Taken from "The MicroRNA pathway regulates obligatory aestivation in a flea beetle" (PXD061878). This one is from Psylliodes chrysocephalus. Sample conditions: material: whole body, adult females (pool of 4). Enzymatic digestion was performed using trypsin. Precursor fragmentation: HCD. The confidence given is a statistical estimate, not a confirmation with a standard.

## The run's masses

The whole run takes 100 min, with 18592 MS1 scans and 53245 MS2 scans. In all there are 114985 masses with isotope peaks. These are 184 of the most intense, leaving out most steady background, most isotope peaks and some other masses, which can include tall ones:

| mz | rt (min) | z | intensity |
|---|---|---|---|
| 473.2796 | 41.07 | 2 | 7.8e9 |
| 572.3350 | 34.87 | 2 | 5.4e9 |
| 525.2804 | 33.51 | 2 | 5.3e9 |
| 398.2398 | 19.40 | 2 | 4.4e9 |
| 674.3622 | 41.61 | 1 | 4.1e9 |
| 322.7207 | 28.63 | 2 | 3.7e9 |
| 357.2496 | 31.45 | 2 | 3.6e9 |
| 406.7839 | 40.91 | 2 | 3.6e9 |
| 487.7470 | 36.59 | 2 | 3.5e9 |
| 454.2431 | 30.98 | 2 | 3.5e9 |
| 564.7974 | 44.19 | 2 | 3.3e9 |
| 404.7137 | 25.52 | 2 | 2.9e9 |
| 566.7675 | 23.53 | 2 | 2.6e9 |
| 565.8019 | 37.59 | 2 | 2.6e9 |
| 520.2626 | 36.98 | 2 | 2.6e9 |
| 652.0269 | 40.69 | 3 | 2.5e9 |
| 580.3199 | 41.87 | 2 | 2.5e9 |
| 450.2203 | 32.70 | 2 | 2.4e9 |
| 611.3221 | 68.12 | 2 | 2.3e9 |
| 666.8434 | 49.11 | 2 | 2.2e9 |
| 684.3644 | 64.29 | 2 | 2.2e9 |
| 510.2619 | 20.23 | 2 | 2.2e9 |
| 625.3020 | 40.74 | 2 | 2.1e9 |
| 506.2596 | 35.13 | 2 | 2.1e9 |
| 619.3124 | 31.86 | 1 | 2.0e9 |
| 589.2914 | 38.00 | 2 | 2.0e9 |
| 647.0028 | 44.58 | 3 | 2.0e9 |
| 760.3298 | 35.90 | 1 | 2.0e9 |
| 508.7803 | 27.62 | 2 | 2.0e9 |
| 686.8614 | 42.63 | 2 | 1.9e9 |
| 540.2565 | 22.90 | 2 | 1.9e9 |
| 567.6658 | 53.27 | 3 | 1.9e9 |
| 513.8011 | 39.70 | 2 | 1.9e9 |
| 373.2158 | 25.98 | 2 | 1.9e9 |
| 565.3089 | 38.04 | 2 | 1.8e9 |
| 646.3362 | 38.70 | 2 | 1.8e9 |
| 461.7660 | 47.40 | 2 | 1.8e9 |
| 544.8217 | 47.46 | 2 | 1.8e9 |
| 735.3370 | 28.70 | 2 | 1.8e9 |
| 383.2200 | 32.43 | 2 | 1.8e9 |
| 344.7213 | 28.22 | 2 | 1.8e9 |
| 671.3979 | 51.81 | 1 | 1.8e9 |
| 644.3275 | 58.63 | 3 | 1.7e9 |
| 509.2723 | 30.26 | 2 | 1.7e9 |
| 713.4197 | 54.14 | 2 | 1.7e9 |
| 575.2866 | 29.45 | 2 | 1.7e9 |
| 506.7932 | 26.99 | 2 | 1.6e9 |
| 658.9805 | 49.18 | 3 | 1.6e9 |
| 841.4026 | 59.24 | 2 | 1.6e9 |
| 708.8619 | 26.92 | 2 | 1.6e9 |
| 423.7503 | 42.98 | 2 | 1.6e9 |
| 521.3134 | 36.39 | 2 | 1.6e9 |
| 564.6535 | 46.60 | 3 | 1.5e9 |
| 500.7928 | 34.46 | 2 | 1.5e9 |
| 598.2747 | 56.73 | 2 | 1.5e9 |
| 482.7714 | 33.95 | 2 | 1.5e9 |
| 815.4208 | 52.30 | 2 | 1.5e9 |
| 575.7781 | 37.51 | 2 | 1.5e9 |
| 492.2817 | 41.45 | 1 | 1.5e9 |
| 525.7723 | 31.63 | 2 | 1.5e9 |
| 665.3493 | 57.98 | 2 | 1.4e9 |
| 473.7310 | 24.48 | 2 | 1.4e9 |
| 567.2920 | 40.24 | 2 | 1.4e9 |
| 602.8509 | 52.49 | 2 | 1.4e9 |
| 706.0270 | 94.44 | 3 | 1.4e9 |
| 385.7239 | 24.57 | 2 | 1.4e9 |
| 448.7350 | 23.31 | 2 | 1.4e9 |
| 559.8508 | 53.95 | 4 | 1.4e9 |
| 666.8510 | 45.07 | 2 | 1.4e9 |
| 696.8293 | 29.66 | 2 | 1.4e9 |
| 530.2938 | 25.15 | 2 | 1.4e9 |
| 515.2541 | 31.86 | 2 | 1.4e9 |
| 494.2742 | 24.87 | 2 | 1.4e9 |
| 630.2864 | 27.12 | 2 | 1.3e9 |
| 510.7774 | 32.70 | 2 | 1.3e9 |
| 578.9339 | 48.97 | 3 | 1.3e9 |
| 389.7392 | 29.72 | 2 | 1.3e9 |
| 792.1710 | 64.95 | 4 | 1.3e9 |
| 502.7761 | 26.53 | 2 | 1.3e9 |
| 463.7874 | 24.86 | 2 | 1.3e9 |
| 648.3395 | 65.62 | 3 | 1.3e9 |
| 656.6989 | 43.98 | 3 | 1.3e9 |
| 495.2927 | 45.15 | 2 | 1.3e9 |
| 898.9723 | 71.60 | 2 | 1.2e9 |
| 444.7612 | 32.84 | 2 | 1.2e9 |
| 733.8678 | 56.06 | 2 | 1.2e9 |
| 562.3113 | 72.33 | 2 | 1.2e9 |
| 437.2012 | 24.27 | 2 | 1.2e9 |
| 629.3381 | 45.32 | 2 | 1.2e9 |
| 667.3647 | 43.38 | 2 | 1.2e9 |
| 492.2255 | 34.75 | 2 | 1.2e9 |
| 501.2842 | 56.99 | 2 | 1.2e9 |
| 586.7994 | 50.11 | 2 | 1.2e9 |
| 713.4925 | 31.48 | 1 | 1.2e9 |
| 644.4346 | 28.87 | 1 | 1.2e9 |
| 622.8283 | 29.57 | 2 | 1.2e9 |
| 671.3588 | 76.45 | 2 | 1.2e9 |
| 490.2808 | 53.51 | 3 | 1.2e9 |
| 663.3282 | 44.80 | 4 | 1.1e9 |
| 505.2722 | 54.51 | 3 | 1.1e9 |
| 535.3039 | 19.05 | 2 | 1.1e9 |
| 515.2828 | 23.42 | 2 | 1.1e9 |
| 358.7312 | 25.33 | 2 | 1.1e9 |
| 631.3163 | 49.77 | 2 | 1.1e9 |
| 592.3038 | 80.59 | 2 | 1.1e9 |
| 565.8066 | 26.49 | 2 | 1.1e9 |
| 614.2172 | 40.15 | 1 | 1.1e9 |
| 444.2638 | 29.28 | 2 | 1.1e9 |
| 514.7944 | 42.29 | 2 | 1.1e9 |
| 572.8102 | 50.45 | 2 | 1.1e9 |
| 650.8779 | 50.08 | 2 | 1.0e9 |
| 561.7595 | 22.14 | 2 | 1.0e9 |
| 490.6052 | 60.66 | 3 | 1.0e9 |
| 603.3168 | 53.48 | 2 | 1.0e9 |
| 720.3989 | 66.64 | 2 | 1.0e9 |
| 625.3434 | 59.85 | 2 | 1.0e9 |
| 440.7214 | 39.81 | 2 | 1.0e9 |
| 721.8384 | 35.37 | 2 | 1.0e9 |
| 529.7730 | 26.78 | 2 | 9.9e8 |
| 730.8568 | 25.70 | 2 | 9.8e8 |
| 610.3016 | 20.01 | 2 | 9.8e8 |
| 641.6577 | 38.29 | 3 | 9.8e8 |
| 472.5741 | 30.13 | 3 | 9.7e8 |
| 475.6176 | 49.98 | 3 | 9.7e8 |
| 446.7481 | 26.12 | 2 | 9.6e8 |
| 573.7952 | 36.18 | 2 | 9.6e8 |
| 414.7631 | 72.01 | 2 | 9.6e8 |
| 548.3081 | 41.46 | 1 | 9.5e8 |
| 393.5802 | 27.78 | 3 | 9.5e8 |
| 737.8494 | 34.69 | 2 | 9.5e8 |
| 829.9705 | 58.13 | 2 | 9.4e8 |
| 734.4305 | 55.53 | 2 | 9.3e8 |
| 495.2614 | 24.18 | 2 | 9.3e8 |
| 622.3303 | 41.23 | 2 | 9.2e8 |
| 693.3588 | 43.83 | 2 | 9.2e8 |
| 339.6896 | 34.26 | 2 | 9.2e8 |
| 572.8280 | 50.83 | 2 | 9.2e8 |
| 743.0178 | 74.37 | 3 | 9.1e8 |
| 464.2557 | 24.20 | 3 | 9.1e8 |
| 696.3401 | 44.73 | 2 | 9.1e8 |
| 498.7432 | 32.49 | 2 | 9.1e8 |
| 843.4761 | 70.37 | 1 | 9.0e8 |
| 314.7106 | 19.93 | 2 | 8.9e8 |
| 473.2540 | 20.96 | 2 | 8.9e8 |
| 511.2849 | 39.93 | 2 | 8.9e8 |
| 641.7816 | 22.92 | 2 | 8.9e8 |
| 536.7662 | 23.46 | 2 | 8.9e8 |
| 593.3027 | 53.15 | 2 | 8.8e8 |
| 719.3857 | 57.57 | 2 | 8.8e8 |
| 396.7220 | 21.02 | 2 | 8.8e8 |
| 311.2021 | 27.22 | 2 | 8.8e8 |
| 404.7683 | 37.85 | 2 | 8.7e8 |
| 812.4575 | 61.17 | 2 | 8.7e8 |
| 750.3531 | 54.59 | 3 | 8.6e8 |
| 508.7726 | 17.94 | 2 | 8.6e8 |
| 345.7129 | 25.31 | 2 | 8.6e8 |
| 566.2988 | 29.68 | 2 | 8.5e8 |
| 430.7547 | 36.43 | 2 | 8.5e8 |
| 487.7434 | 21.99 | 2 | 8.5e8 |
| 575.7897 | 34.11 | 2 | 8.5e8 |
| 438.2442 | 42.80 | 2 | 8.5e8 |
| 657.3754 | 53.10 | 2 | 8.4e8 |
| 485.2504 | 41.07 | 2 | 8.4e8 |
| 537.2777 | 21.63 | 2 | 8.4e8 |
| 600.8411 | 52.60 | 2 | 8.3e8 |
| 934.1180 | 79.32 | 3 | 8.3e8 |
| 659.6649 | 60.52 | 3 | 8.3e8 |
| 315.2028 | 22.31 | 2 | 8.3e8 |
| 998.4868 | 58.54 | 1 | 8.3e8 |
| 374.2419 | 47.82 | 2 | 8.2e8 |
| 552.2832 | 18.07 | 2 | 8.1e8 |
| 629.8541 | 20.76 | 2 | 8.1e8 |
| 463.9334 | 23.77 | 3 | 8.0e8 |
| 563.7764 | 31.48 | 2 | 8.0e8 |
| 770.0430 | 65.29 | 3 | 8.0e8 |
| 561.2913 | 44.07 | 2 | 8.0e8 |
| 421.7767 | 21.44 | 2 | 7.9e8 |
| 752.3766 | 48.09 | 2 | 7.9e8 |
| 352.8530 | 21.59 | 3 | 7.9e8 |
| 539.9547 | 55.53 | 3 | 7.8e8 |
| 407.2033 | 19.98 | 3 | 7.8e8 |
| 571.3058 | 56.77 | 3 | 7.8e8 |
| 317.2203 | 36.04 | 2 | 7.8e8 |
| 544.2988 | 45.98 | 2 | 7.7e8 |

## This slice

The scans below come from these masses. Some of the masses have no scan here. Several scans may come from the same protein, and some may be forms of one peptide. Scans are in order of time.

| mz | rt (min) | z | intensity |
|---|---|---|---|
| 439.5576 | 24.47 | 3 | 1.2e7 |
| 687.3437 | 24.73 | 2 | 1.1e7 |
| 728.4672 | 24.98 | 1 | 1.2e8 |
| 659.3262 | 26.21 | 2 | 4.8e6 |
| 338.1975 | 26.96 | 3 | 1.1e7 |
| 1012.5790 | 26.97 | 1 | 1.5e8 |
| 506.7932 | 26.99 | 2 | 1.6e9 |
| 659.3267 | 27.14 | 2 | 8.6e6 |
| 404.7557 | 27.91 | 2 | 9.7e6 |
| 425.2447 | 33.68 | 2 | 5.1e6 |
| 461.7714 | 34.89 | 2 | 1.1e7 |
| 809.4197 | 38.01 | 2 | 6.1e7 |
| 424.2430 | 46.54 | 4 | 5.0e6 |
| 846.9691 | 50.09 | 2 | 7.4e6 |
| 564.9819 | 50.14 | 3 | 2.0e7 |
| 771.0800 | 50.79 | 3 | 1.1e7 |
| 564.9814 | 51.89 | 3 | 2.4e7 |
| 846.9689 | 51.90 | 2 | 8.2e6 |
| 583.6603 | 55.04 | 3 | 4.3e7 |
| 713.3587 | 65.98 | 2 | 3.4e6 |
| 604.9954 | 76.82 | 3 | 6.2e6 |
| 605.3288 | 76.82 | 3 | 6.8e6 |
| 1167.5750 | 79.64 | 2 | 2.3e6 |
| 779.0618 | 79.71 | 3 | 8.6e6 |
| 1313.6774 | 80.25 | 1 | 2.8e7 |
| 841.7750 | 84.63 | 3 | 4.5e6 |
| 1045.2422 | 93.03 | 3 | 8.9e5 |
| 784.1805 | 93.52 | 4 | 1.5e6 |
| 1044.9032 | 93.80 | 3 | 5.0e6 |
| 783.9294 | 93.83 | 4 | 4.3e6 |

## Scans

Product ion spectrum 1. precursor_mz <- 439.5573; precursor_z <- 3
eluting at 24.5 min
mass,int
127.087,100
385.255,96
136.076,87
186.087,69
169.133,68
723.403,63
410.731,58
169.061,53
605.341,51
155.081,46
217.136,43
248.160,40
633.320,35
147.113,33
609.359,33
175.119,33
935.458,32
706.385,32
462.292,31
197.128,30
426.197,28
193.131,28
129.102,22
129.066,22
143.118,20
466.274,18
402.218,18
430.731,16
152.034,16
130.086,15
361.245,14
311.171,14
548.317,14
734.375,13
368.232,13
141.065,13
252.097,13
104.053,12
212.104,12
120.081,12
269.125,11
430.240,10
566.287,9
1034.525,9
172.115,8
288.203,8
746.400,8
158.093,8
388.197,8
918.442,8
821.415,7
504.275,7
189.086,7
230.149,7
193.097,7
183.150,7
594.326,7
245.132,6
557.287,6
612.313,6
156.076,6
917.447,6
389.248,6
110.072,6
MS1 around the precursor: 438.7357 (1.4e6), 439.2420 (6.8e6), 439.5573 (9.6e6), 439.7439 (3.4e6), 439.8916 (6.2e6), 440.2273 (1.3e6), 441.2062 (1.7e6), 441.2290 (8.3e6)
ID: GQPVNDTGYPIR [almost certain, 99%]
Source protein: ATP synthase subunit beta (PSYICH_LOCUS10510, A0A9P0GE64)
Interpreted peaks: 136.076: imm. Y, 158.093: a2+, 169.061: b2-NH3+, 175.119: y1+, 186.087: b2+, 193.131: y3++, 288.203: y2+, 311.171: int. PVN, 368.232: y3-NH3+, 385.255: y3+, 426.197: int. PVND, 548.317: y4+, 557.287: y10-H2O++, 566.287: y10++, 605.341: y5+, 706.385: y6+, 821.415: y7+, 917.447: y8-H2O+, 935.458: y8+, 1034.525: y9+

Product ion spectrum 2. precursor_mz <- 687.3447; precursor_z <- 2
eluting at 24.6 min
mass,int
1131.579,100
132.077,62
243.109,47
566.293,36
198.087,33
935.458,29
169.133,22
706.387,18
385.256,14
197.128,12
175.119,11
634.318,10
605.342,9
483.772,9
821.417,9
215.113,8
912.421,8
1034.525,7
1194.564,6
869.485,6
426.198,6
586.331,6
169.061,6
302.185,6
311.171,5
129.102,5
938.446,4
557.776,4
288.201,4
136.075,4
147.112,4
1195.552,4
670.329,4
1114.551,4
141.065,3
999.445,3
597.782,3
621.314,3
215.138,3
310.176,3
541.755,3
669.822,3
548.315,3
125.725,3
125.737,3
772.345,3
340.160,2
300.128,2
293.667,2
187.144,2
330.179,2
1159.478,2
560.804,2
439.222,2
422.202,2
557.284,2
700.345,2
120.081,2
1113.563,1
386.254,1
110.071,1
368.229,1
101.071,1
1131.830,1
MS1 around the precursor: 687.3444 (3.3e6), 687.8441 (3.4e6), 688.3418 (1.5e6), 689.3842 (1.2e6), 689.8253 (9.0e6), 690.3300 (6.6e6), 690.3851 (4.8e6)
Relative to scan 1, the neutral mass is about 57.02 Da heavier. The peaks in common include that scan's y3+, y4+, y5+, y6+, y7+, y8+, y9+ and y10++. Moved by the same mass: that scan's b2+ to 243.109.
ID: [Carbamidomethyl]-GQPVNDTGYPIR [more likely than not, 65%] or anything else [less likely, 35%]
Source protein: ATP synthase subunit beta (PSYICH_LOCUS10510, A0A9P0GE64), if the peptide is right
Interpreted peaks: 101.071: imm. Q, 136.075: imm. Y, 169.133: int. PV-CO, 175.119: y1+, 197.128: int. PV, 215.113: a2+, 243.109: b2+, 288.201: y2+, 311.171: int. PVN, 340.160: b3+, 368.229: y3-NH3+, 385.256: y3+, 422.202: b4-NH3+, 426.198: int. PVND, 548.315: y4+, 557.284: y10-H2O++, 557.776: y10-NH3++, 566.293: y10++, 605.342: y5+, 621.314: y11-H2O++, 706.387: y6+, 821.417: y7+, 935.458: y8+, 1034.525: y9+, 1113.563: y10-H2O+, 1114.551: y10-NH3+, 1131.579: y10+

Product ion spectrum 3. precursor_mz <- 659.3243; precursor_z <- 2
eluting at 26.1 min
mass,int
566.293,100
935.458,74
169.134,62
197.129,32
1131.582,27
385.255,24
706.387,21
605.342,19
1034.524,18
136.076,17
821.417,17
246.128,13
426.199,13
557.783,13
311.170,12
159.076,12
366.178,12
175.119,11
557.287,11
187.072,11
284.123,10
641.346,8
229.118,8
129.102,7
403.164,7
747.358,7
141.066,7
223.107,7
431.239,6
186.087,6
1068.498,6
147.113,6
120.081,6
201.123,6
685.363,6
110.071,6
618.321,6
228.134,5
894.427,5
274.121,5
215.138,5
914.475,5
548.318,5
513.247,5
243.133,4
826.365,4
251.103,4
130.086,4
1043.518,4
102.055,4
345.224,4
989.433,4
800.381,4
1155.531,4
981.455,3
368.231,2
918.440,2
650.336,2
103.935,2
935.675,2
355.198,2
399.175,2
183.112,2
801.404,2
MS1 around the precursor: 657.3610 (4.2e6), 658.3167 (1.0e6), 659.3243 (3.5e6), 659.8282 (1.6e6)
Relative to scan 1, this peptide measures about 0.98 Da heavier. Shared peaks include scan 1's y3+, y4+, y5+, y6+, y7+, y8+, y9+ and y10++. Shifted by that mass: that scan's b2+ to 187.072.
ID: GQ[Deamidated]PVNDTGYPIR [almost certain, 98%]
Source protein: ATP synthase subunit beta (PSYICH_LOCUS10510, A0A9P0GE64)
Interpreted peaks: 136.076: imm. Y, 159.076: a2+, 169.134: int. PV-CO, 175.119: y1+, 187.072: b2+, 197.129: int. PV, 284.123: b3+, 311.170: int. PVN, 368.231: y3-NH3+, 385.255: y3+, 426.199: int. PVND, 548.318: y4+, 557.287: y10-H2O++, 557.783: y10-NH3++, 566.293: y10++, 605.342: y5+, 706.387: y6+, 821.417: y7+, 935.458: y8+, 1034.524: y9+, 1131.582: y10+

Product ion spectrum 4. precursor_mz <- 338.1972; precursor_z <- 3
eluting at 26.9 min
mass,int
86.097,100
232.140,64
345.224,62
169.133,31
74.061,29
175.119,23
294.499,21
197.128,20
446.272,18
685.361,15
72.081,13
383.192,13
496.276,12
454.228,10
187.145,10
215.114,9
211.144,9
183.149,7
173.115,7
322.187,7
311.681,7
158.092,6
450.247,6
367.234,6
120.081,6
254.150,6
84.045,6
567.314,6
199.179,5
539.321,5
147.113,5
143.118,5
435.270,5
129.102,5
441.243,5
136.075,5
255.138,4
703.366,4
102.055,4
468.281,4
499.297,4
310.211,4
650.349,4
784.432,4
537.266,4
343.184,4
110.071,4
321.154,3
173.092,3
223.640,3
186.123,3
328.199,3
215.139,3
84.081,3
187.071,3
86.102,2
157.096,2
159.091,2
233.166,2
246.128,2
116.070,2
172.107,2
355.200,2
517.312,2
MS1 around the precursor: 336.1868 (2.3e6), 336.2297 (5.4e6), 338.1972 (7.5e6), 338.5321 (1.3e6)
ID: IPVGEATLGR [almost certain, 99%]
Source protein: ATP synthase subunit beta (PSYICH_LOCUS10510, A0A9P0GE64)
Interpreted peaks: 72.081: imm. V, 74.061: imm. T, 84.045: imm. E-H2O, 86.097: imm. L/I, 102.055: imm. E, 129.102: int. VG-CO, 157.096: int. VG, 158.092: y1-NH3+, 169.133: int. PV-CO, 173.092: int. AT, 173.115: y3++, 175.119: y1+, 183.149: a2+, 187.071: int. GE, 187.145: int. TL-CO, 197.128: int. PV, 211.144: b2+, 215.114: y2-NH3+, 215.139: int. TL, 223.640: y4++, 232.140: y2+, 254.150: int. PVG, 310.211: b3+, 328.199: y3-NH3+, 343.184: y7-H2O++, 345.224: y3+, 367.234: b4+, 383.192: int. PVGE, 441.243: y9-H2O++, 446.272: y4+, 450.247: y9++, 454.228: int. PVGEA, 468.281: a5+, 496.276: b5+, 499.297: y5-H2O+, 517.312: y5+, 539.321: a6+, 567.314: b6+, 650.349: b7-H2O+, 685.361: y7-H2O+, 703.366: y7+, 784.432: y8-H2O+

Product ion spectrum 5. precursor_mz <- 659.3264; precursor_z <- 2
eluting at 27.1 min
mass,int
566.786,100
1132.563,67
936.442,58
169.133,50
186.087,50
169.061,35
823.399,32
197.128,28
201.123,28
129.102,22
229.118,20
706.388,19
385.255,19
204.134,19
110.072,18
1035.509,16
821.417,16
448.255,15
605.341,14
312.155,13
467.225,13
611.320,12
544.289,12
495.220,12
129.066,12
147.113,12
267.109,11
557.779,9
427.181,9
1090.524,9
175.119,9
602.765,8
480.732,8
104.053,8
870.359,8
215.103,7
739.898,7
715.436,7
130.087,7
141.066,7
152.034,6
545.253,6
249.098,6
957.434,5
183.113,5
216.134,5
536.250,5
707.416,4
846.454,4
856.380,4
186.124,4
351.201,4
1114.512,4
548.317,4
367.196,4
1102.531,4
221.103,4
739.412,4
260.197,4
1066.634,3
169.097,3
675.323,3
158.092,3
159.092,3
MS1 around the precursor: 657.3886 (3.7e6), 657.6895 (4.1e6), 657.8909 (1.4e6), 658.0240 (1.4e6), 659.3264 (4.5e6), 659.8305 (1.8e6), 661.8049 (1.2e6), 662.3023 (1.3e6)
The same precursor as scan 3. A modification may sit on another residue here, which would move the fragments between the two sites. Recurring here: scan 3's y1+, y3+, y4+, y5+, y6+ and y7+.
ID: GQPVN[Deamidated]DTGYPIR [almost certain, 99%]
Source protein: ATP synthase subunit beta (PSYICH_LOCUS10510, A0A9P0GE64)
Interpreted peaks: 158.092: a2+, 169.061: b2-NH3+, 169.133: int. PV-CO, 175.119: y1+, 186.087: b2+, 197.128: int. PV, 215.103: int. VN[Deamidated], 312.155: int. PVN[Deamidated], 385.255: y3+, 427.181: int. PVN[Deamidated]D, 548.317: y4+, 557.779: y10-H2O++, 566.786: y10++, 605.341: y5+, 706.388: y6+, 821.417: y7+, 936.442: y8+, 1035.509: y9+, 1132.563: y10+

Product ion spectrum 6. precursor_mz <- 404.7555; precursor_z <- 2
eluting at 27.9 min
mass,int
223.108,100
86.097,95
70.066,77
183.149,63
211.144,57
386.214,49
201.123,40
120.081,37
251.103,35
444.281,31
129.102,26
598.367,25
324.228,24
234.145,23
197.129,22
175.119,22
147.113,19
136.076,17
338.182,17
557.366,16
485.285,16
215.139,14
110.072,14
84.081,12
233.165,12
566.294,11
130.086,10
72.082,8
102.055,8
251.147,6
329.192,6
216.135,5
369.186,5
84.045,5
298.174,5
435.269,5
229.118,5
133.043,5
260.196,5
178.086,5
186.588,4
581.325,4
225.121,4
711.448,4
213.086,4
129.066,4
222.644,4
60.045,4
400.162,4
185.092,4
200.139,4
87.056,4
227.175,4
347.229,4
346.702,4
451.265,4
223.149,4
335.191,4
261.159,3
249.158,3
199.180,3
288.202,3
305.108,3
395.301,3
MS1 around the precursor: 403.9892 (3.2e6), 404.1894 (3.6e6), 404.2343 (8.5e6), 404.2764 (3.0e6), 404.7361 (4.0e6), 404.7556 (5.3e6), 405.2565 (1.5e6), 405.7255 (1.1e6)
ID: PLLVPGGR [more likely than not, 80%] or anything else [less likely, 20%]
Interpreted peaks: 70.066: imm. P, 72.082: imm. V, 86.097: imm. L/I, 175.119: y1+, 183.149: a2+, 197.129: int. VP, 199.180: int. LL-CO, 211.144: b2+, 227.175: int. LL, 324.228: b3+, 369.186: y4-NH3+, 386.214: y4+, 485.285: y5+, 598.367: y6+, 711.448: y7+

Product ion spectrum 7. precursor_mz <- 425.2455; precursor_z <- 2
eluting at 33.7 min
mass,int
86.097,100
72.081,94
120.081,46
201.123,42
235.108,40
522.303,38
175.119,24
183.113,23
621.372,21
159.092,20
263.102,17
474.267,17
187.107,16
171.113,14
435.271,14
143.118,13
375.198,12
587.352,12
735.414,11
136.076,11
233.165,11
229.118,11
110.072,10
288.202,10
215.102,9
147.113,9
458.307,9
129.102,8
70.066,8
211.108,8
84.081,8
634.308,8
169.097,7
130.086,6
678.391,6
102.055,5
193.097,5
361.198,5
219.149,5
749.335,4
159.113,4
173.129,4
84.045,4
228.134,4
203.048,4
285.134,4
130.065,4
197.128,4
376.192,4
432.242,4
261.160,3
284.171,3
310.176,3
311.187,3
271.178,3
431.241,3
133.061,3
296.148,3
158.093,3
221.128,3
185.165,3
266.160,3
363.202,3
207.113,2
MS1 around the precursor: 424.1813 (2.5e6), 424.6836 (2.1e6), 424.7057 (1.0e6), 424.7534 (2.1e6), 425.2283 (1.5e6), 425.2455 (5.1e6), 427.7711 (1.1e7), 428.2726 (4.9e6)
ID: EVVSFIR [highly likely, 85%] or anything else [less likely, 15%]
Source protein: protein-serine/threonine phosphatase (PSYICH_LOCUS3248, A0A9P0CF31)
Interpreted peaks: 72.081: imm. V, 84.045: imm. E-H2O, 86.097: imm. L/I, 102.055: a1+, 120.081: imm. F, 158.093: y1-NH3+, 159.113: int. VS-CO, 169.097: int. VS-H2O, 175.119: y1+, 187.107: int. VS, 201.123: a2+, 207.113: int. SF-CO, 211.108: b2-H2O+, 229.118: b2+, 233.165: int. FI-CO, 235.108: int. SF, 261.160: int. FI, 271.178: y2-NH3+, 288.202: y2+, 310.176: b3-H2O+, 311.187: y5++, 435.271: y3+, 522.303: y4+, 621.372: y5+

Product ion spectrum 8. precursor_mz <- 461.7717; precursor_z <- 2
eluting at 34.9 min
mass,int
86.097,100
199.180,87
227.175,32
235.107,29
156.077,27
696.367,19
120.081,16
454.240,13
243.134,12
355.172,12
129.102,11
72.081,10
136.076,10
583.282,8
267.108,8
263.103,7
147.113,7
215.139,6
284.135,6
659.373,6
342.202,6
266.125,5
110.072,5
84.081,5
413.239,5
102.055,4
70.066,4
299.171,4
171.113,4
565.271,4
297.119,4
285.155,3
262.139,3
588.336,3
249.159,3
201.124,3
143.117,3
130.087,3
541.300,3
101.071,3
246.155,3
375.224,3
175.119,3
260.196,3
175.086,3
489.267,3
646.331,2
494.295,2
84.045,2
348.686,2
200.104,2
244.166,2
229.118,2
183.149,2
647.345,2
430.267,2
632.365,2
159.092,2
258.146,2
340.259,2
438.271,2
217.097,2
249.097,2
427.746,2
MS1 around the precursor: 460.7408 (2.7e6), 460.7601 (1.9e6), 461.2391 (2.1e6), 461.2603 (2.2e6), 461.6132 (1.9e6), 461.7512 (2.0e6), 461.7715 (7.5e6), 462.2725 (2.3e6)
ID: LILEVAQH [almost certain, 99%]
Source protein: ATP synthase subunit beta (PSYICH_LOCUS10510, A0A9P0GE64)
Interpreted peaks: 72.081: imm. V, 84.045: imm. E-H2O, 86.097: imm. L/I, 101.071: imm. Q, 102.055: imm. E, 110.072: imm. H, 143.117: int. VA-CO, 156.077: y1+, 171.113: int. VA, 199.180: a2+, 200.104: int. AQ, 201.124: int. EV-CO, 215.139: int. LE-CO, 227.175: b2+, 229.118: int. EV, 243.134: int. LE, 266.125: y2-H2O+, 267.108: y2-NH3+, 284.135: y2+, 299.171: int. VAQ, 340.259: b3+, 342.202: int. LEV, 348.686: y6++, 355.172: y3+, 413.239: int. LEVA, 454.240: y4+, 565.271: y5-H2O+, 583.282: y5+, 696.367: y6+

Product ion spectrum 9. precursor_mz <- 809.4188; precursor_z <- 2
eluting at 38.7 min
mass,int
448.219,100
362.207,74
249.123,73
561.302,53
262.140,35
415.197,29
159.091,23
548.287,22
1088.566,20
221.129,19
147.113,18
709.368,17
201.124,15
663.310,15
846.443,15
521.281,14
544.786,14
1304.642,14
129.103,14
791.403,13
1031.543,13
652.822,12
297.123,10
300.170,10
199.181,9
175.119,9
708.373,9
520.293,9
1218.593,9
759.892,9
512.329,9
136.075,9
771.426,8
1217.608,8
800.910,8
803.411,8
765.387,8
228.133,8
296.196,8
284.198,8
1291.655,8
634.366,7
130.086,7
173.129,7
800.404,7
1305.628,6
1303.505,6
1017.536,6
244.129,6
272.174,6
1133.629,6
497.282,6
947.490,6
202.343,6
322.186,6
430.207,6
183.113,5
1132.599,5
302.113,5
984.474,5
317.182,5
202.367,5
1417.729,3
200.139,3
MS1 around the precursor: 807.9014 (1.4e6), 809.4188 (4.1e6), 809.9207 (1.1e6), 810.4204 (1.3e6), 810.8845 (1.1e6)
ID: VTLSEGPYHIAQFR [highly likely, 90%]
Source protein: Dynamin-like GTPase OPA1, mitochondrial (PSYICH_LOCUS5779, A0A9P0GBF7)
Interpreted peaks: 136.075: imm. Y, 173.129: a2+, 175.119: y1+, 183.113: b2-H2O+, 201.124: b2+, 296.196: b3-H2O+, 322.186: y2+, 521.281: y4+, 544.786: y9++, 634.366: y5+, 652.822: y11++, 709.368: y12++, 759.892: y13++, 771.426: y6+, 800.910: precursor-NH3++, 984.474: b9+, 1031.543: y8+, 1088.566: y9+, 1217.608: y10+, 1304.642: y11+, 1417.729: y12+

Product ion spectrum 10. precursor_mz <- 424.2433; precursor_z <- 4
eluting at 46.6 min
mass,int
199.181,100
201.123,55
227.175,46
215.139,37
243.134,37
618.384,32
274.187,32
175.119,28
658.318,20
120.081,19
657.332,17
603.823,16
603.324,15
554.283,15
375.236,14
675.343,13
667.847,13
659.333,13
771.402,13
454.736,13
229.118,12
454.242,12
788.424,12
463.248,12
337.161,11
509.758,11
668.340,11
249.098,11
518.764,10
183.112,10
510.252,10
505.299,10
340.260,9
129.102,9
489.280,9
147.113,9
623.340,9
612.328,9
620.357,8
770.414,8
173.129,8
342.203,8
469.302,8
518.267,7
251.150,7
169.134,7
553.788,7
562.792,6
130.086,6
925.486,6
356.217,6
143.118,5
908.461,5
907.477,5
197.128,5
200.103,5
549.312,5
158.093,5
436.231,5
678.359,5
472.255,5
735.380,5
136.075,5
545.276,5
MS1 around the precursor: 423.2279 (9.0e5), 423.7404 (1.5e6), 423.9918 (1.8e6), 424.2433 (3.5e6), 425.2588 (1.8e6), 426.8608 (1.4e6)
ID: LILEVAQHLGENTVR isolated at M+2 [almost certain, 99%]
Source protein: ATP synthase subunit beta (PSYICH_LOCUS10510, A0A9P0GE64)
Interpreted peaks: 158.093: y1-NH3+, 173.129: int. TV-CO, 175.119: y1+, 183.112: int. TV-H2O, 199.181: a2+, 200.103: int. AQ, 201.123: int. TV, 215.139: int. LE-CO, 227.175: b2+, 229.118: int. EV, 243.134: int. LE, 251.150: int. HL, 274.187: y2+, 337.161: int. AQH, 340.260: b3+, 342.203: int. LEV, 356.217: int. ILE, 375.236: y3+, 436.231: int. VAQH, 454.242: y8-H2O++, 454.736: y8-NH3++, 463.248: y8++, 469.302: b4+, 472.255: y4-NH3+, 489.280: y4+, 518.267: y9-H2O++, 518.764: y9-NH3++, 553.788: y10-H2O++, 554.283: y10-NH3++, 562.792: y10++, 603.324: y11-H2O++, 603.823: y11-NH3++, 612.328: y11++, 657.332: y6-H2O+, 658.318: y6-NH3+, 667.847: y12-H2O++, 668.340: y12-NH3++, 675.343: y6+, 770.414: y7-H2O+, 771.402: y7-NH3+, 788.424: y7+, 907.477: y8-H2O+, 908.461: y8-NH3+, 925.486: y8+

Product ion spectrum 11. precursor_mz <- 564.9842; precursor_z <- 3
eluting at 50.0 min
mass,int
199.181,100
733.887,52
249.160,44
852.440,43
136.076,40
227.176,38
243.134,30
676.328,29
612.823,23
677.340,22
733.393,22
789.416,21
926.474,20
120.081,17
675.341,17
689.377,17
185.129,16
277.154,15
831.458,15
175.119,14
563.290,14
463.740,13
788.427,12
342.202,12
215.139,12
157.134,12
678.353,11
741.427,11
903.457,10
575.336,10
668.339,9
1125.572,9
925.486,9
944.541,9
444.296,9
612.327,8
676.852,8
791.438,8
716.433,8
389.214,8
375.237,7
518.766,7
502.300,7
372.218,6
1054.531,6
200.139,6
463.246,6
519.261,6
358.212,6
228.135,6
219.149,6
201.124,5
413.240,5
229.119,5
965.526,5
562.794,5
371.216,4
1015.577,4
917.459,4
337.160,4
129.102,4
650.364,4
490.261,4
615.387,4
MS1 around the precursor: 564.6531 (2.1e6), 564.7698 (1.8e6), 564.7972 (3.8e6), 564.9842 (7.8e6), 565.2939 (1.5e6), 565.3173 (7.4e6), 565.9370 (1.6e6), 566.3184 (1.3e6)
Relative to scan 8, the neutral mass is about 770.40 Da heavier. The peaks in common include that scan's b2+. Shifted by that mass, divided by the ion's charge: scan 8's y1+ to 926.474 (y8+ here), y2+ to 1054.531 (y9+ here), y3+ to 1125.572 (y10+ here), y6++ to 733.887 (y13++ here).
ID: LILEVAQHLGEN[Deamidated]TVR [highly likely, 90%]
Source protein: ATP synthase subunit beta (PSYICH_LOCUS10510, A0A9P0GE64)
Interpreted peaks: 175.119: y1+, 199.181: a2+, 201.124: int. TV, 215.139: int. LE-CO, 227.176: b2+, 229.119: int. EV, 243.134: int. LE, 342.202: int. LEV, 358.212: y3-NH3+, 375.237: y3+, 413.240: int. LEVA, 463.740: y8++, 490.261: y4+, 518.766: y9-H2O++, 519.261: y9-NH3++, 563.290: y10++, 612.823: y11++, 668.339: y12-H2O++, 676.328: y6+, 677.340: y12++, 733.887: y13++, 789.416: y7+, 926.474: y8+, 1054.531: y9+, 1125.572: y10+

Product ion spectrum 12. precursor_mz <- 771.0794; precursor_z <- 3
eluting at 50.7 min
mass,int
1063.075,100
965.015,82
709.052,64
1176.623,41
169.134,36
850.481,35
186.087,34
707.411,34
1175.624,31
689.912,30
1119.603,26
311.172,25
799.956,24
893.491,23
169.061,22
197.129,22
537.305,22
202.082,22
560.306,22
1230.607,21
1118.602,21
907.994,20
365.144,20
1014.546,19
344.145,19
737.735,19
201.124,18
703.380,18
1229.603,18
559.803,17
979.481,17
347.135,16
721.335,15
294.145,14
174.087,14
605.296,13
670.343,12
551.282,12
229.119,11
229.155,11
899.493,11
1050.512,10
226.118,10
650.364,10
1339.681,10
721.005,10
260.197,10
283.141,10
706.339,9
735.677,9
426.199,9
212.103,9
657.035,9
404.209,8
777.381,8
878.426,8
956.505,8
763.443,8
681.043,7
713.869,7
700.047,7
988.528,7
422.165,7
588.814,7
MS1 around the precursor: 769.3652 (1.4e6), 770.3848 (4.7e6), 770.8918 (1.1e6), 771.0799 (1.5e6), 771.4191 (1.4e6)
ID: GQPVNDTGYPIRIPVGEATLGR isolated at M+1 [highly likely, 90%]
Source protein: ATP synthase subunit beta (PSYICH_LOCUS10510, A0A9P0GE64)
Interpreted peaks: 169.061: b2-NH3+, 186.087: b2+, 283.141: b3+, 311.172: int. PVN, 426.199: int. PVND, 689.912: y13++, 703.380: y7+, 709.052: y20+++, 799.956: y15++, 850.481: y16++, 899.493: y9+, 907.994: y17++, 956.505: y18-NH3++, 965.015: y18++, 1014.546: y19++, 1063.075: y20++, 1118.602: y21-NH3++

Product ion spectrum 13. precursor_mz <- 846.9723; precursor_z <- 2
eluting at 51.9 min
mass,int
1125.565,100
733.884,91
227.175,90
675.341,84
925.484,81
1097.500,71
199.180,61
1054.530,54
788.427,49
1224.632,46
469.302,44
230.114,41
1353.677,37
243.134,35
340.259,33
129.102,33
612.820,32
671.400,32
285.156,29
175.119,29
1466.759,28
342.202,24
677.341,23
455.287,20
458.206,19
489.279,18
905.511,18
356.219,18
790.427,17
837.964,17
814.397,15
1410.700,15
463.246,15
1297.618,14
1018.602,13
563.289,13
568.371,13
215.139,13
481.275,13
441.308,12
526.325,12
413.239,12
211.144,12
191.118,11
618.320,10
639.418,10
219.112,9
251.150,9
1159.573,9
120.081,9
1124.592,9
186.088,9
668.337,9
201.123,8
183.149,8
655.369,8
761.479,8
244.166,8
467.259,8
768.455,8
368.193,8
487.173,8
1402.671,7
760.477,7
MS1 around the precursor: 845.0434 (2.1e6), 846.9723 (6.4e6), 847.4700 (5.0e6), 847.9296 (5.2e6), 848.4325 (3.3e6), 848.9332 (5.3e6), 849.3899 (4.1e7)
The same neutral mass as scan 11, in a different charge state, but 2 min later. A modification may sit on another residue here, which would move the fragments between the two sites. Shared peaks include that scan's b2+, y1+, y9+, y10+, y10++, y11++, y12++ and y13++.
ID: LILEVAQ[Deamidated]HLGENTVR [almost certain, 99%]
Source protein: ATP synthase subunit beta (PSYICH_LOCUS10510, A0A9P0GE64)
Interpreted peaks: 175.119: y1+, 199.180: a2+, 201.123: int. TV, 215.139: int. LE-CO, 227.175: b2+, 243.134: int. LE, 251.150: int. HL, 340.259: b3+, 342.202: int. LEV, 356.219: int. ILE, 413.239: int. LEVA, 441.308: a4+, 455.287: int. ILEV, 463.246: y8++, 469.302: b4+, 489.279: y4+, 563.289: y10++, 568.371: b5+, 612.820: y11++, 618.320: y5+, 668.337: y12-H2O++, 675.341: y6+, 677.341: y12++, 733.884: y13++, 768.455: b7+, 788.427: y7+, 790.427: y14++, 837.964: precursor-H2O++, 905.511: b8+, 925.484: y8+, 1018.602: b9+, 1054.530: y9+, 1125.565: y10+, 1224.632: y11+, 1353.677: y12+, 1466.759: y13+

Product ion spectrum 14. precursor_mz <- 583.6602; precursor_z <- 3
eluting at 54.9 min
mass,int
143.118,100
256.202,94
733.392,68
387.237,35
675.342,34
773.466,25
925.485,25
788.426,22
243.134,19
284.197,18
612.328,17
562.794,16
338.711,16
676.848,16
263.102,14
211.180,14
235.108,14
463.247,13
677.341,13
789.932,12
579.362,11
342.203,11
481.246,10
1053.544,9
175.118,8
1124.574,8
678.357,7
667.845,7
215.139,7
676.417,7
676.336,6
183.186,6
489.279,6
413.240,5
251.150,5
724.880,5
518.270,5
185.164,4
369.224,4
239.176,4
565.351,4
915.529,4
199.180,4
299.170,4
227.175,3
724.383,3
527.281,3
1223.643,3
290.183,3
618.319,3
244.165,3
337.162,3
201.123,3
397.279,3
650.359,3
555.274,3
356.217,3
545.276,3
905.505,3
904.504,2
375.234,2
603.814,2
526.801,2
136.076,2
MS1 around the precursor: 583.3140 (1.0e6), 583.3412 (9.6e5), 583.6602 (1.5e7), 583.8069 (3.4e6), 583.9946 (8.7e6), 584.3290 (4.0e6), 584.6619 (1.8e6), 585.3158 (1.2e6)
Against scan 13, the neutral mass is about 56.03 Da heavier. Recurring here: that scan's y1+, y4+, y5+, y6+, y7+, y8+ and y8++.
ID: [Carbamidomethyl]-LILEVAQHLGENTVR [more likely than not, 75%] or anything else [less likely, 25%]
Source protein: ATP synthase subunit beta (PSYICH_LOCUS10510, A0A9P0GE64), if the peptide is right
Interpreted peaks: 143.118: a1+, 175.118: y1+, 199.180: int. IL-CO, 201.123: int. TV, 215.139: int. LE-CO, 227.175: int. IL, 243.134: int. LE, 251.150: int. HL, 256.202: a2+, 284.197: b2+, 299.170: int. VAQ, 337.162: int. AQH, 342.203: int. LEV, 356.217: int. ILE, 375.234: y3+, 397.279: b3+, 413.240: int. LEVA, 463.247: y8++, 489.279: y4+, 518.270: y9-H2O++, 562.794: y10++, 603.814: y11-NH3++, 612.328: y11++, 618.319: y5+, 667.845: y12-H2O++, 675.342: y6+, 676.848: y12++, 724.383: y13-H2O++, 724.880: y13-NH3++, 733.392: y13++, 788.426: y7+, 789.932: y14++, 925.485: y8+, 1053.544: y9+, 1124.574: y10+, 1223.643: y11+

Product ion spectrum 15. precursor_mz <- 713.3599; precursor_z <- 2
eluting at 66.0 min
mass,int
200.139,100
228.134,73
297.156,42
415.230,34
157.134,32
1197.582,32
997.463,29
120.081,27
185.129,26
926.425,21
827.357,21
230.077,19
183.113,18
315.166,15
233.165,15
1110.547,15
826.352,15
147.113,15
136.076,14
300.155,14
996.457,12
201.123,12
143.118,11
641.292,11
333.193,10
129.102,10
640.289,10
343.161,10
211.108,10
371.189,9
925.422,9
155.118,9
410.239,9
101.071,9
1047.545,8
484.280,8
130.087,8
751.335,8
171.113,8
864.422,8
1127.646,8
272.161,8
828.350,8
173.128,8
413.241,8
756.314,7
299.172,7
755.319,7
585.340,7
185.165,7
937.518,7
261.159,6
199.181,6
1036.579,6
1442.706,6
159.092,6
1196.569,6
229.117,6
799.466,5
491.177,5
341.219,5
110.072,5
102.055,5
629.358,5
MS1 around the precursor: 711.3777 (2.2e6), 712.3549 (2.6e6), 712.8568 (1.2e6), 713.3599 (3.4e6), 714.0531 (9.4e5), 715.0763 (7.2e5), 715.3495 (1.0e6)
ID: NLSLAVADC[Carbamidomethyl]FWK isolated at M+2 [almost certain, 99%]
Source protein: Dynamin-like GTPase OPA1, mitochondrial (PSYICH_LOCUS5779, A0A9P0GBF7)
Interpreted peaks: 120.081: imm. F, 129.102: y1-H2O+, 130.087: y1-NH3+, 143.118: int. AV-CO, 147.113: y1+, 157.134: int. LA-CO, 159.092: imm. W, 171.113: int. AV, 173.128: int. LS-CO, 183.113: int. LS-H2O, 185.129: int. LA, 200.139: a2+, 201.123: int. LS, 211.108: b2-NH3+, 228.134: b2+, 272.161: int. SLA, 297.156: b3-H2O+, 315.166: b3+, 333.193: y2+, 410.239: b4-H2O+, 640.289: y4+, 641.292: y4+ iso1, 755.319: y5+, 826.352: y6+, 827.357: y6+ iso1, 925.422: y7+, 926.425: y7+ iso1, 996.457: y8+, 997.463: y8+ iso1, 1196.569: y10+, 1197.582: y10+ iso1

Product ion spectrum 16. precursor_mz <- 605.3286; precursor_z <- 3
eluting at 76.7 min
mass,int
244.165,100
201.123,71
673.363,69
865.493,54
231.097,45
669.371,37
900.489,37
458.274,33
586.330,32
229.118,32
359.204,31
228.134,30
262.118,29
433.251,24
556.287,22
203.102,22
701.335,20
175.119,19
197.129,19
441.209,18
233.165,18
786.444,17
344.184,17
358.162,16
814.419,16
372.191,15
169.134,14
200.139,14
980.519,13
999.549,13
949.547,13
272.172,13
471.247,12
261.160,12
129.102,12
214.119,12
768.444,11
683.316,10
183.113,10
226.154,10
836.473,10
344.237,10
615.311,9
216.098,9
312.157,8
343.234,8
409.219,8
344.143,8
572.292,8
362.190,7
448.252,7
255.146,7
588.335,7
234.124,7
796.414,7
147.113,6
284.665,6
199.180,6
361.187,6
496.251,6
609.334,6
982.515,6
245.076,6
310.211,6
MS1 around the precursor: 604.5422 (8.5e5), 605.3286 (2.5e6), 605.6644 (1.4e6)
ID: TEILDEIVNLSQVSPR isolated at M+1 [almost certain, 99%]
Source protein: Dynamin-like GTPase OPA1, mitochondrial (PSYICH_LOCUS5779, A0A9P0GBF7)
Interpreted peaks: 175.119: y1+, 203.102: a2+, 231.097: b2+, 255.146: y2-NH3+, 272.172: y2+, 284.665: y5-H2O++, 344.184: b3+, 358.162: int. LDE, 359.204: y3+, 458.274: y4+, 471.247: int. EILD, 572.292: b5+, 586.330: y5+, 673.363: y6+, 701.335: b6+, 786.444: y7+, 796.414: b7-H2O+, 814.419: b7+, 900.489: y8+, 999.549: y9+

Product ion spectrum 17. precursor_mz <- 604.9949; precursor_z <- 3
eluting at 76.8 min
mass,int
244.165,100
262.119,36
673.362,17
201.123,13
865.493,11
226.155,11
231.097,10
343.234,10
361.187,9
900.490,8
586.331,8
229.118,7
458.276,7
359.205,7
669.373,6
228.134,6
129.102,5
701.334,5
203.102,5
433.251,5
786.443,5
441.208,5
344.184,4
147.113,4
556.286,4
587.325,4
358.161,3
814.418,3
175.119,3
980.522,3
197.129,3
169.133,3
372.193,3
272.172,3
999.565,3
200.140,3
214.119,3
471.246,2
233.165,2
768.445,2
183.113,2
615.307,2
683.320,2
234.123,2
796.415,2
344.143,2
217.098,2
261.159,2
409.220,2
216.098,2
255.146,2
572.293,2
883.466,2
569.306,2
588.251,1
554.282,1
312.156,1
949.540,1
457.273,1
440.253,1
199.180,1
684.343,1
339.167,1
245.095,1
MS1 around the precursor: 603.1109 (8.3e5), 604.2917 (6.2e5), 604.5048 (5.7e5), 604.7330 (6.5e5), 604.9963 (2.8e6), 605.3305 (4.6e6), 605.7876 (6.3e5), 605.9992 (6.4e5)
ID: TEILDEIVNLSQVSPR [almost certain, 99%]
Source protein: Dynamin-like GTPase OPA1, mitochondrial (PSYICH_LOCUS5779, A0A9P0GBF7)
Interpreted peaks: 175.119: y1+, 203.102: a2+, 231.097: b2+, 255.146: y2-NH3+, 272.172: y2+, 344.184: b3+, 358.161: int. LDE, 359.205: y3+, 457.273: b4+, 458.276: y4+, 471.246: int. EILD, 554.282: b5-H2O+, 569.306: y5-NH3+, 572.293: b5+, 586.331: y5+, 673.362: y6+, 683.320: b6-H2O+, 701.334: b6+, 768.445: y7-H2O+, 786.443: y7+, 796.415: b7-H2O+, 814.418: b7+, 883.466: y8-NH3+, 900.490: y8+, 999.565: y9+

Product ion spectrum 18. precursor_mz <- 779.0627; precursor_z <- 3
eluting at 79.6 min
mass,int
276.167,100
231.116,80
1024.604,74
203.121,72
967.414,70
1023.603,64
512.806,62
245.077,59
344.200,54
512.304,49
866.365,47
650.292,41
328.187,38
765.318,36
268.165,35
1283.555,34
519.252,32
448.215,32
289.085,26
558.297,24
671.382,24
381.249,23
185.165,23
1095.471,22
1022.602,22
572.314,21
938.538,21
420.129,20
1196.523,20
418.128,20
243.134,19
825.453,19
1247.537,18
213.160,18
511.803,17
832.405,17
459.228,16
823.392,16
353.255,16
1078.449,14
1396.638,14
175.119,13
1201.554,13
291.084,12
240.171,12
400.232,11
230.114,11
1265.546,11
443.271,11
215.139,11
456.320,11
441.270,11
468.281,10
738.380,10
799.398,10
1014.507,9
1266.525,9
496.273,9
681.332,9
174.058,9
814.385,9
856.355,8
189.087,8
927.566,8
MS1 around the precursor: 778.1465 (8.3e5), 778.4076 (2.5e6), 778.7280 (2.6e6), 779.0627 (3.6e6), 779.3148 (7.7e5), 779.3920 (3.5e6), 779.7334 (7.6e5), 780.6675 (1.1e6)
ID: MVLVDLPGIISTQTTDMAGDTR isolated at M+1 [almost certain, 99%]
Source protein: Dynamin-like GTPase OPA1, mitochondrial (PSYICH_LOCUS5779, A0A9P0GBF7)
Interpreted peaks: 175.119: y1+, 185.165: int. VL-CO, 189.087: int. ST, 203.121: a2+, 213.160: int. VL, 230.114: int. TQ, 231.116: b2+, 268.165: int. LPG, 276.167: y2+, 328.187: int. LVD, 344.200: b3+, 381.249: int. LPGI, 441.270: int. LVDL, 443.271: b4+, 448.215: y4+, 468.281: int. PGIIS, 519.252: y5+, 558.297: b5+, 650.292: y6+, 671.382: b6+, 765.318: y7+, 823.392: y16-H2O++, 825.453: b8+, 832.405: y16++, 866.365: y8+, 938.538: b9+, 967.414: y9+, 1078.449: y10-NH3+, 1095.471: y10+, 1196.523: y11+, 1265.546: y12-H2O+, 1266.525: y12-NH3+, 1283.555: y12+, 1396.638: y13+

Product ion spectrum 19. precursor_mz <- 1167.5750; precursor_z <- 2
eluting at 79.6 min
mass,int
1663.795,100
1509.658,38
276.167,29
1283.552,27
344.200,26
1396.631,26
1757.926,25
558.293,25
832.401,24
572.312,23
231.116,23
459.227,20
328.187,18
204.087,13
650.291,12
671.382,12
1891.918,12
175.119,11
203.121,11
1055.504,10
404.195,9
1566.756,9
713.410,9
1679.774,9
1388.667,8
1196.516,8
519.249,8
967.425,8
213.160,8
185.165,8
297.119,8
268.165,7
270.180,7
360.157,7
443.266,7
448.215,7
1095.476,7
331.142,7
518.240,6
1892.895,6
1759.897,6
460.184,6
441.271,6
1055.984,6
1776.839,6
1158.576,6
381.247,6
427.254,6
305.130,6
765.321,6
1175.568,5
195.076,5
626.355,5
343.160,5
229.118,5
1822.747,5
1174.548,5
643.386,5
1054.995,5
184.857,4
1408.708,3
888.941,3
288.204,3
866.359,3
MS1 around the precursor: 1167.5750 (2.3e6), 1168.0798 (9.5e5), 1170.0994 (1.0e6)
ID: MVLVDLPGIISTQTTDMAGDTR [highly likely, 90%]
Source protein: Dynamin-like GTPase OPA1, mitochondrial (PSYICH_LOCUS5779, A0A9P0GBF7)
Interpreted peaks: 175.119: y1+, 185.165: int. VL-CO, 203.121: a2+, 213.160: int. VL, 229.118: int. DL, 231.116: b2+, 268.165: int. LPG, 276.167: y2+, 328.187: int. LVD, 344.200: b3+, 381.247: int. LPGI, 427.254: int. VLVD, 441.271: int. LVDL, 443.266: b4+, 448.215: y4+, 519.249: y5+, 558.293: b5+, 643.386: a6+, 650.291: y6+, 671.382: b6+, 765.321: y7+, 832.401: y16++, 866.359: y8+, 888.941: y17++, 967.425: y9+, 1095.476: y10+, 1158.576: precursor-H2O++, 1196.516: y11+, 1283.552: y12+, 1396.631: y13+, 1566.756: y15+, 1663.795: y16+, 1891.918: y18+

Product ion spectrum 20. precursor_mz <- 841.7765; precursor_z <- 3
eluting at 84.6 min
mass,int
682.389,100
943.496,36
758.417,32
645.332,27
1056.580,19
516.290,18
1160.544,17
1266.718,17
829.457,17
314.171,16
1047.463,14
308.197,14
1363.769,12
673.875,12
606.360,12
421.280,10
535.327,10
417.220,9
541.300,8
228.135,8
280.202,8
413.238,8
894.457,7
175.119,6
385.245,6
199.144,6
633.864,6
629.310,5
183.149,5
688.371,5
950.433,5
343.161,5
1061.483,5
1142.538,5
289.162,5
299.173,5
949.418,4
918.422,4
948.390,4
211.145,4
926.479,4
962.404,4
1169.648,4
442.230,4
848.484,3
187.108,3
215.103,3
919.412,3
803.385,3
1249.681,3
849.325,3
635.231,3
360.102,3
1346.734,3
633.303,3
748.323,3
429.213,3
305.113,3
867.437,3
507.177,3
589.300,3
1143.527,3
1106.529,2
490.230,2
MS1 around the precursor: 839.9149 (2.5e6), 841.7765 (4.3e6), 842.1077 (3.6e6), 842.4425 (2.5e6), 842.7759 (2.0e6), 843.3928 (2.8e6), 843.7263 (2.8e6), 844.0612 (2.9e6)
ID: VVDVQFDDELPPILNALEVQNR [almost certain, 99%]
Source protein: ATP synthase subunit beta (PSYICH_LOCUS10510, A0A9P0GE64)
Interpreted peaks: 175.119: y1+, 183.149: int. LP-CO, 187.108: int. VD-CO, 199.144: b2+, 211.145: int. LP, 215.103: int. VD, 228.135: int. VQ, 289.162: y2+, 299.173: int. LNA, 308.197: int. LPP, 314.171: b3+, 343.161: int. DVQ, 360.102: int. DDE, 385.245: a4+, 413.238: b4+, 417.220: y3+, 421.280: int. LPPI, 442.230: int. VDVQ, 490.230: int. DVQF, 516.290: y4+, 535.327: int. PPILN, 541.300: b5+, 606.360: int. PPILNA, 633.864: y11++, 645.332: y5+, 673.875: y12-NH3++, 682.389: y12++, 688.371: b6+, 758.417: y6+, 829.457: y7+, 918.422: b8+, 943.496: y8+, 1047.463: b9+, 1056.580: y9+, 1142.538: b10-H2O+, 1143.527: b10-NH3+, 1160.544: b10+, 1249.681: y11-NH3+, 1266.718: y11+, 1346.734: y12-NH3+, 1363.769: y12+

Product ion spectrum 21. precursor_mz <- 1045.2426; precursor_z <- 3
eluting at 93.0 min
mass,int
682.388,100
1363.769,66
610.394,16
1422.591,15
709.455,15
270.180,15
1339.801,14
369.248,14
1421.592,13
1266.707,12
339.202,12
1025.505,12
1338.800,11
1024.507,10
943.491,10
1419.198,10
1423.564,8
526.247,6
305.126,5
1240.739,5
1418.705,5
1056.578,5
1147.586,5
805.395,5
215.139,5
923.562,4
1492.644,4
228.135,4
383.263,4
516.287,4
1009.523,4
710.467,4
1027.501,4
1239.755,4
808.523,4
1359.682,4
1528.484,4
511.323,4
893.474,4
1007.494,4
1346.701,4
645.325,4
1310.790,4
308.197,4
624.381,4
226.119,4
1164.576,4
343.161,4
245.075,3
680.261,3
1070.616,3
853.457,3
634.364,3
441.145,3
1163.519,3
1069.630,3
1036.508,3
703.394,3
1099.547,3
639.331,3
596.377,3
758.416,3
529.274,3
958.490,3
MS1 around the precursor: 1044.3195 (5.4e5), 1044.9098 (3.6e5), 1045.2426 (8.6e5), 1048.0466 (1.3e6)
ID: VVAVIGAVVDVQFDDELPPILNALEVQNR isolated at M+1 [highly likely, 90%]
Source protein: ATP synthase subunit beta (PSYICH_LOCUS10510, A0A9P0GE64)
Interpreted peaks: 228.135: int. VQ, 245.075: int. DE, 270.180: b3+, 308.197: int. LPP, 343.161: int. DVQ, 369.248: b4+, 383.263: int. VAVI, 516.287: y4+, 610.394: b7+, 645.325: y5+, 682.388: y12++, 709.455: b8+, 758.416: y6+, 808.523: b9+, 923.562: b10+, 943.491: y8+, 1056.578: y9+, 1266.707: y11+, 1363.769: y12+

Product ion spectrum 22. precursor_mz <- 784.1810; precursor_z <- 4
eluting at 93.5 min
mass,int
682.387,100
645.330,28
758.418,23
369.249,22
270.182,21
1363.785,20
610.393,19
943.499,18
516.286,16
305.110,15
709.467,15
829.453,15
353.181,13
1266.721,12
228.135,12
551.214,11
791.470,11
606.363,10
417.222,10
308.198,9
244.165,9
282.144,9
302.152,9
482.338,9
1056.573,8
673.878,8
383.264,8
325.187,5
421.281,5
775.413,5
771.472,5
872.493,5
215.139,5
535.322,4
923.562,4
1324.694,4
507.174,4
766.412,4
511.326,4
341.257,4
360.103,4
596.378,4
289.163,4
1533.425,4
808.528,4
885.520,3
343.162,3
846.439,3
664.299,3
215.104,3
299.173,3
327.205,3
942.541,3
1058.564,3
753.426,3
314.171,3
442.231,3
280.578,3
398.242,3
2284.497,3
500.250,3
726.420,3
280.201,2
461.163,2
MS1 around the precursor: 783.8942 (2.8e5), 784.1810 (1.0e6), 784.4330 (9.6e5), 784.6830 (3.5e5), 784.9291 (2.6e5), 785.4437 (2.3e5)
ID: VVAVIGAVVDVQFDDELPPILNALEVQNR isolated at M+1 [almost certain, 99%]
Source protein: ATP synthase subunit beta (PSYICH_LOCUS10510, A0A9P0GE64)
Interpreted peaks: 215.104: int. VD, 228.135: int. VQ, 270.182: b3+, 289.163: y2+, 299.173: int. LNA, 308.198: int. LPP, 314.171: int. VVD, 327.205: int. GAVV, 341.257: a4+, 343.162: int. DVQ, 360.103: int. DDE, 369.249: b4+, 383.264: int. VAVI, 417.222: y3+, 421.281: int. LPPI, 442.231: int. VDVQ, 482.338: b5+, 507.174: int. FDDE, 516.286: y4+, 535.322: int. PPILN, 606.363: int. PPILNA, 610.393: b7+, 645.330: y5+, 673.878: y12-NH3++, 682.387: y12++, 709.467: b8+, 758.418: y6+, 808.528: b9+, 829.453: y7+, 923.562: b10+, 943.499: y8+, 1056.573: y9+, 1266.721: y11+, 1363.785: y12+

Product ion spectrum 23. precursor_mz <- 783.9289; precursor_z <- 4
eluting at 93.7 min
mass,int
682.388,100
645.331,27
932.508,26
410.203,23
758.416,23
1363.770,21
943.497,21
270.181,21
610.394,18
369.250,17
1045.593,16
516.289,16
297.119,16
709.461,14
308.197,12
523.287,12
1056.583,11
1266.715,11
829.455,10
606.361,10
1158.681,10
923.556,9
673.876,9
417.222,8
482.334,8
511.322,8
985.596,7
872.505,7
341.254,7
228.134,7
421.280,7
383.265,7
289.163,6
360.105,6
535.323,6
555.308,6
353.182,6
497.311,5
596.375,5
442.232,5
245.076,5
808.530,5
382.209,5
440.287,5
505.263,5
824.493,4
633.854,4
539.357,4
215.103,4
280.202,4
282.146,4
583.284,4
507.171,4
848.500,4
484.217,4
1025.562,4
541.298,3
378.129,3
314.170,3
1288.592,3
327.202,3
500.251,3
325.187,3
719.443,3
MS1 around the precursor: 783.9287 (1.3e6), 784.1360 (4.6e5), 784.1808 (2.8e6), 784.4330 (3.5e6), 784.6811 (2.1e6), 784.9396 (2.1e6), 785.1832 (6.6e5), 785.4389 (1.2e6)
Against scan 20, this peptide measures about 609.38 Da heavier. Recurring here: that scan's y5+, y6+, y7+, y8+, y9+, y11+, y12+ and y12++. Shifted by that mass: scan 20's b2+ to 808.530 (b9+ here), b3+ to 923.556 (b10+ here).
ID: VVAVIGAVVDVQFDDELPPILNALEVQNR [almost certain, 99%]
Source protein: ATP synthase subunit beta (PSYICH_LOCUS10510, A0A9P0GE64)
Interpreted peaks: 215.103: int. VD, 228.134: int. VQ, 245.076: int. DE, 270.181: b3+, 289.163: y2+, 308.197: int. LPP, 314.170: int. VVD, 327.202: int. GAVV, 341.254: a4+, 360.105: int. DDE, 369.250: b4+, 378.129: int. FDD, 383.265: int. VAVI, 417.222: y3+, 421.280: int. LPPI, 442.232: int. VDVQ, 482.334: b5+, 507.171: int. FDDE, 516.289: y4+, 535.323: int. PPILN, 539.357: b6+, 606.361: int. PPILNA, 610.394: b7+, 645.331: y5+, 673.876: y12-NH3++, 682.388: y12++, 709.461: b8+, 758.416: y6+, 808.530: b9+, 829.455: y7+, 923.556: b10+, 943.497: y8+, 1056.583: y9+, 1266.715: y11+, 1363.770: y12+

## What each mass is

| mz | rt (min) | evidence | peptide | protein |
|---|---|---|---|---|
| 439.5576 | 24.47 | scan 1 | GQPVNDTGYPIR | ATP synthase subunit beta (A0A9P0GE64) |
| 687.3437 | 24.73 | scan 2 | [Carbamidomethyl]-GQPVNDTGYPIR (uncertain) | ATP synthase subunit beta (A0A9P0GE64), if the peptide is right |
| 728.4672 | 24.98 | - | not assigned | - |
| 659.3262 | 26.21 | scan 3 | GQ[Deamidated]PVNDTGYPIR | ATP synthase subunit beta (A0A9P0GE64) |
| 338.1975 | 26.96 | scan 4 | IPVGEATLGR | ATP synthase subunit beta (A0A9P0GE64) |
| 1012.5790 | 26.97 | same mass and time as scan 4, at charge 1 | IPVGEATLGR | ATP synthase subunit beta (A0A9P0GE64) |
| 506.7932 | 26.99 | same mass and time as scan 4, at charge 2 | IPVGEATLGR | ATP synthase subunit beta (A0A9P0GE64) |
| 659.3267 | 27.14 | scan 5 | GQPVN[Deamidated]DTGYPIR | ATP synthase subunit beta (A0A9P0GE64) |
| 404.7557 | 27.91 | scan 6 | PLLVPGGR (uncertain) | - |
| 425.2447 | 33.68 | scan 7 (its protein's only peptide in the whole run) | EVVSFIR | protein-serine/threonine phosphatase (A0A9P0CF31) (rests on one peptide) |
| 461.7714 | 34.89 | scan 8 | LILEVAQH | ATP synthase subunit beta (A0A9P0GE64) |
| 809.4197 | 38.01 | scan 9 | VTLSEGPYHIAQFR | Dynamin-like GTPase OPA1, mitochondrial (A0A9P0GBF7) |
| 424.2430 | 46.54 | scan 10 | LILEVAQHLGENTVR isolated at M+2 | ATP synthase subunit beta (A0A9P0GE64) |
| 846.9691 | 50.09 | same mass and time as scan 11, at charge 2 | LILEVAQHLGEN[Deamidated]TVR | ATP synthase subunit beta (A0A9P0GE64) |
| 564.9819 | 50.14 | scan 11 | LILEVAQHLGEN[Deamidated]TVR | ATP synthase subunit beta (A0A9P0GE64) |
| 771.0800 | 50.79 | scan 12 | GQPVNDTGYPIRIPVGEATLGR isolated at M+1 | ATP synthase subunit beta (A0A9P0GE64) |
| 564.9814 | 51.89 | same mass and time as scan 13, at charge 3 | LILEVAQ[Deamidated]HLGENTVR | ATP synthase subunit beta (A0A9P0GE64) |
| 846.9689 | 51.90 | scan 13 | LILEVAQ[Deamidated]HLGENTVR | ATP synthase subunit beta (A0A9P0GE64) |
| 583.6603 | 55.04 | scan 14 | [Carbamidomethyl]-LILEVAQHLGENTVR (uncertain) | ATP synthase subunit beta (A0A9P0GE64), if the peptide is right |
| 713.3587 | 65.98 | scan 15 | NLSLAVADC[Carbamidomethyl]FWK isolated at M+2 | Dynamin-like GTPase OPA1, mitochondrial (A0A9P0GBF7) |
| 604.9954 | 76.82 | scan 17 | TEILDEIVNLSQVSPR | Dynamin-like GTPase OPA1, mitochondrial (A0A9P0GBF7) |
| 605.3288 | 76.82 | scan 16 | TEILDEIVNLSQVSPR isolated at M+1 | Dynamin-like GTPase OPA1, mitochondrial (A0A9P0GBF7) |
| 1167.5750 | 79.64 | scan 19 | MVLVDLPGIISTQTTDMAGDTR | Dynamin-like GTPase OPA1, mitochondrial (A0A9P0GBF7) |
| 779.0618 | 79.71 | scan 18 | MVLVDLPGIISTQTTDMAGDTR isolated at M+1 | Dynamin-like GTPase OPA1, mitochondrial (A0A9P0GBF7) |
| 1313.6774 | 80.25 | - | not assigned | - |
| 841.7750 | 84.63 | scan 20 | VVDVQFDDELPPILNALEVQNR | ATP synthase subunit beta (A0A9P0GE64) |
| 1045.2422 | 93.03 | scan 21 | VVAVIGAVVDVQFDDELPPILNALEVQNR isolated at M+1 | ATP synthase subunit beta (A0A9P0GE64) |
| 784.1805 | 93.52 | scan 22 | VVAVIGAVVDVQFDDELPPILNALEVQNR isolated at M+1 | ATP synthase subunit beta (A0A9P0GE64) |
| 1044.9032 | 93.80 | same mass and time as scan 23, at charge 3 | VVAVIGAVVDVQFDDELPPILNALEVQNR | ATP synthase subunit beta (A0A9P0GE64) |
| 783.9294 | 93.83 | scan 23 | VVAVIGAVVDVQFDDELPPILNALEVQNR | ATP synthase subunit beta (A0A9P0GE64) |

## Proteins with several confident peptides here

- Scans 1, 3, 4, 5, 8, 10, 11, 12, 13, 20, 21, 22 and 23: 7 peptides of ATP synthase subunit beta (PSYICH_LOCUS10510, A0A9P0GE64). These scans cover residues 53-81, 85-99 and 112-133 of its 517 residues. Scans 2 and 14 may belong here too.
- Scans 9, 15, 16, 17, 18 and 19: 4 peptides of Dynamin-like GTPase OPA1, mitochondrial (PSYICH_LOCUS5779, A0A9P0GBF7). These scans cover residues 340-353, 405-426, 554-565 and 610-625 of its 970 residues.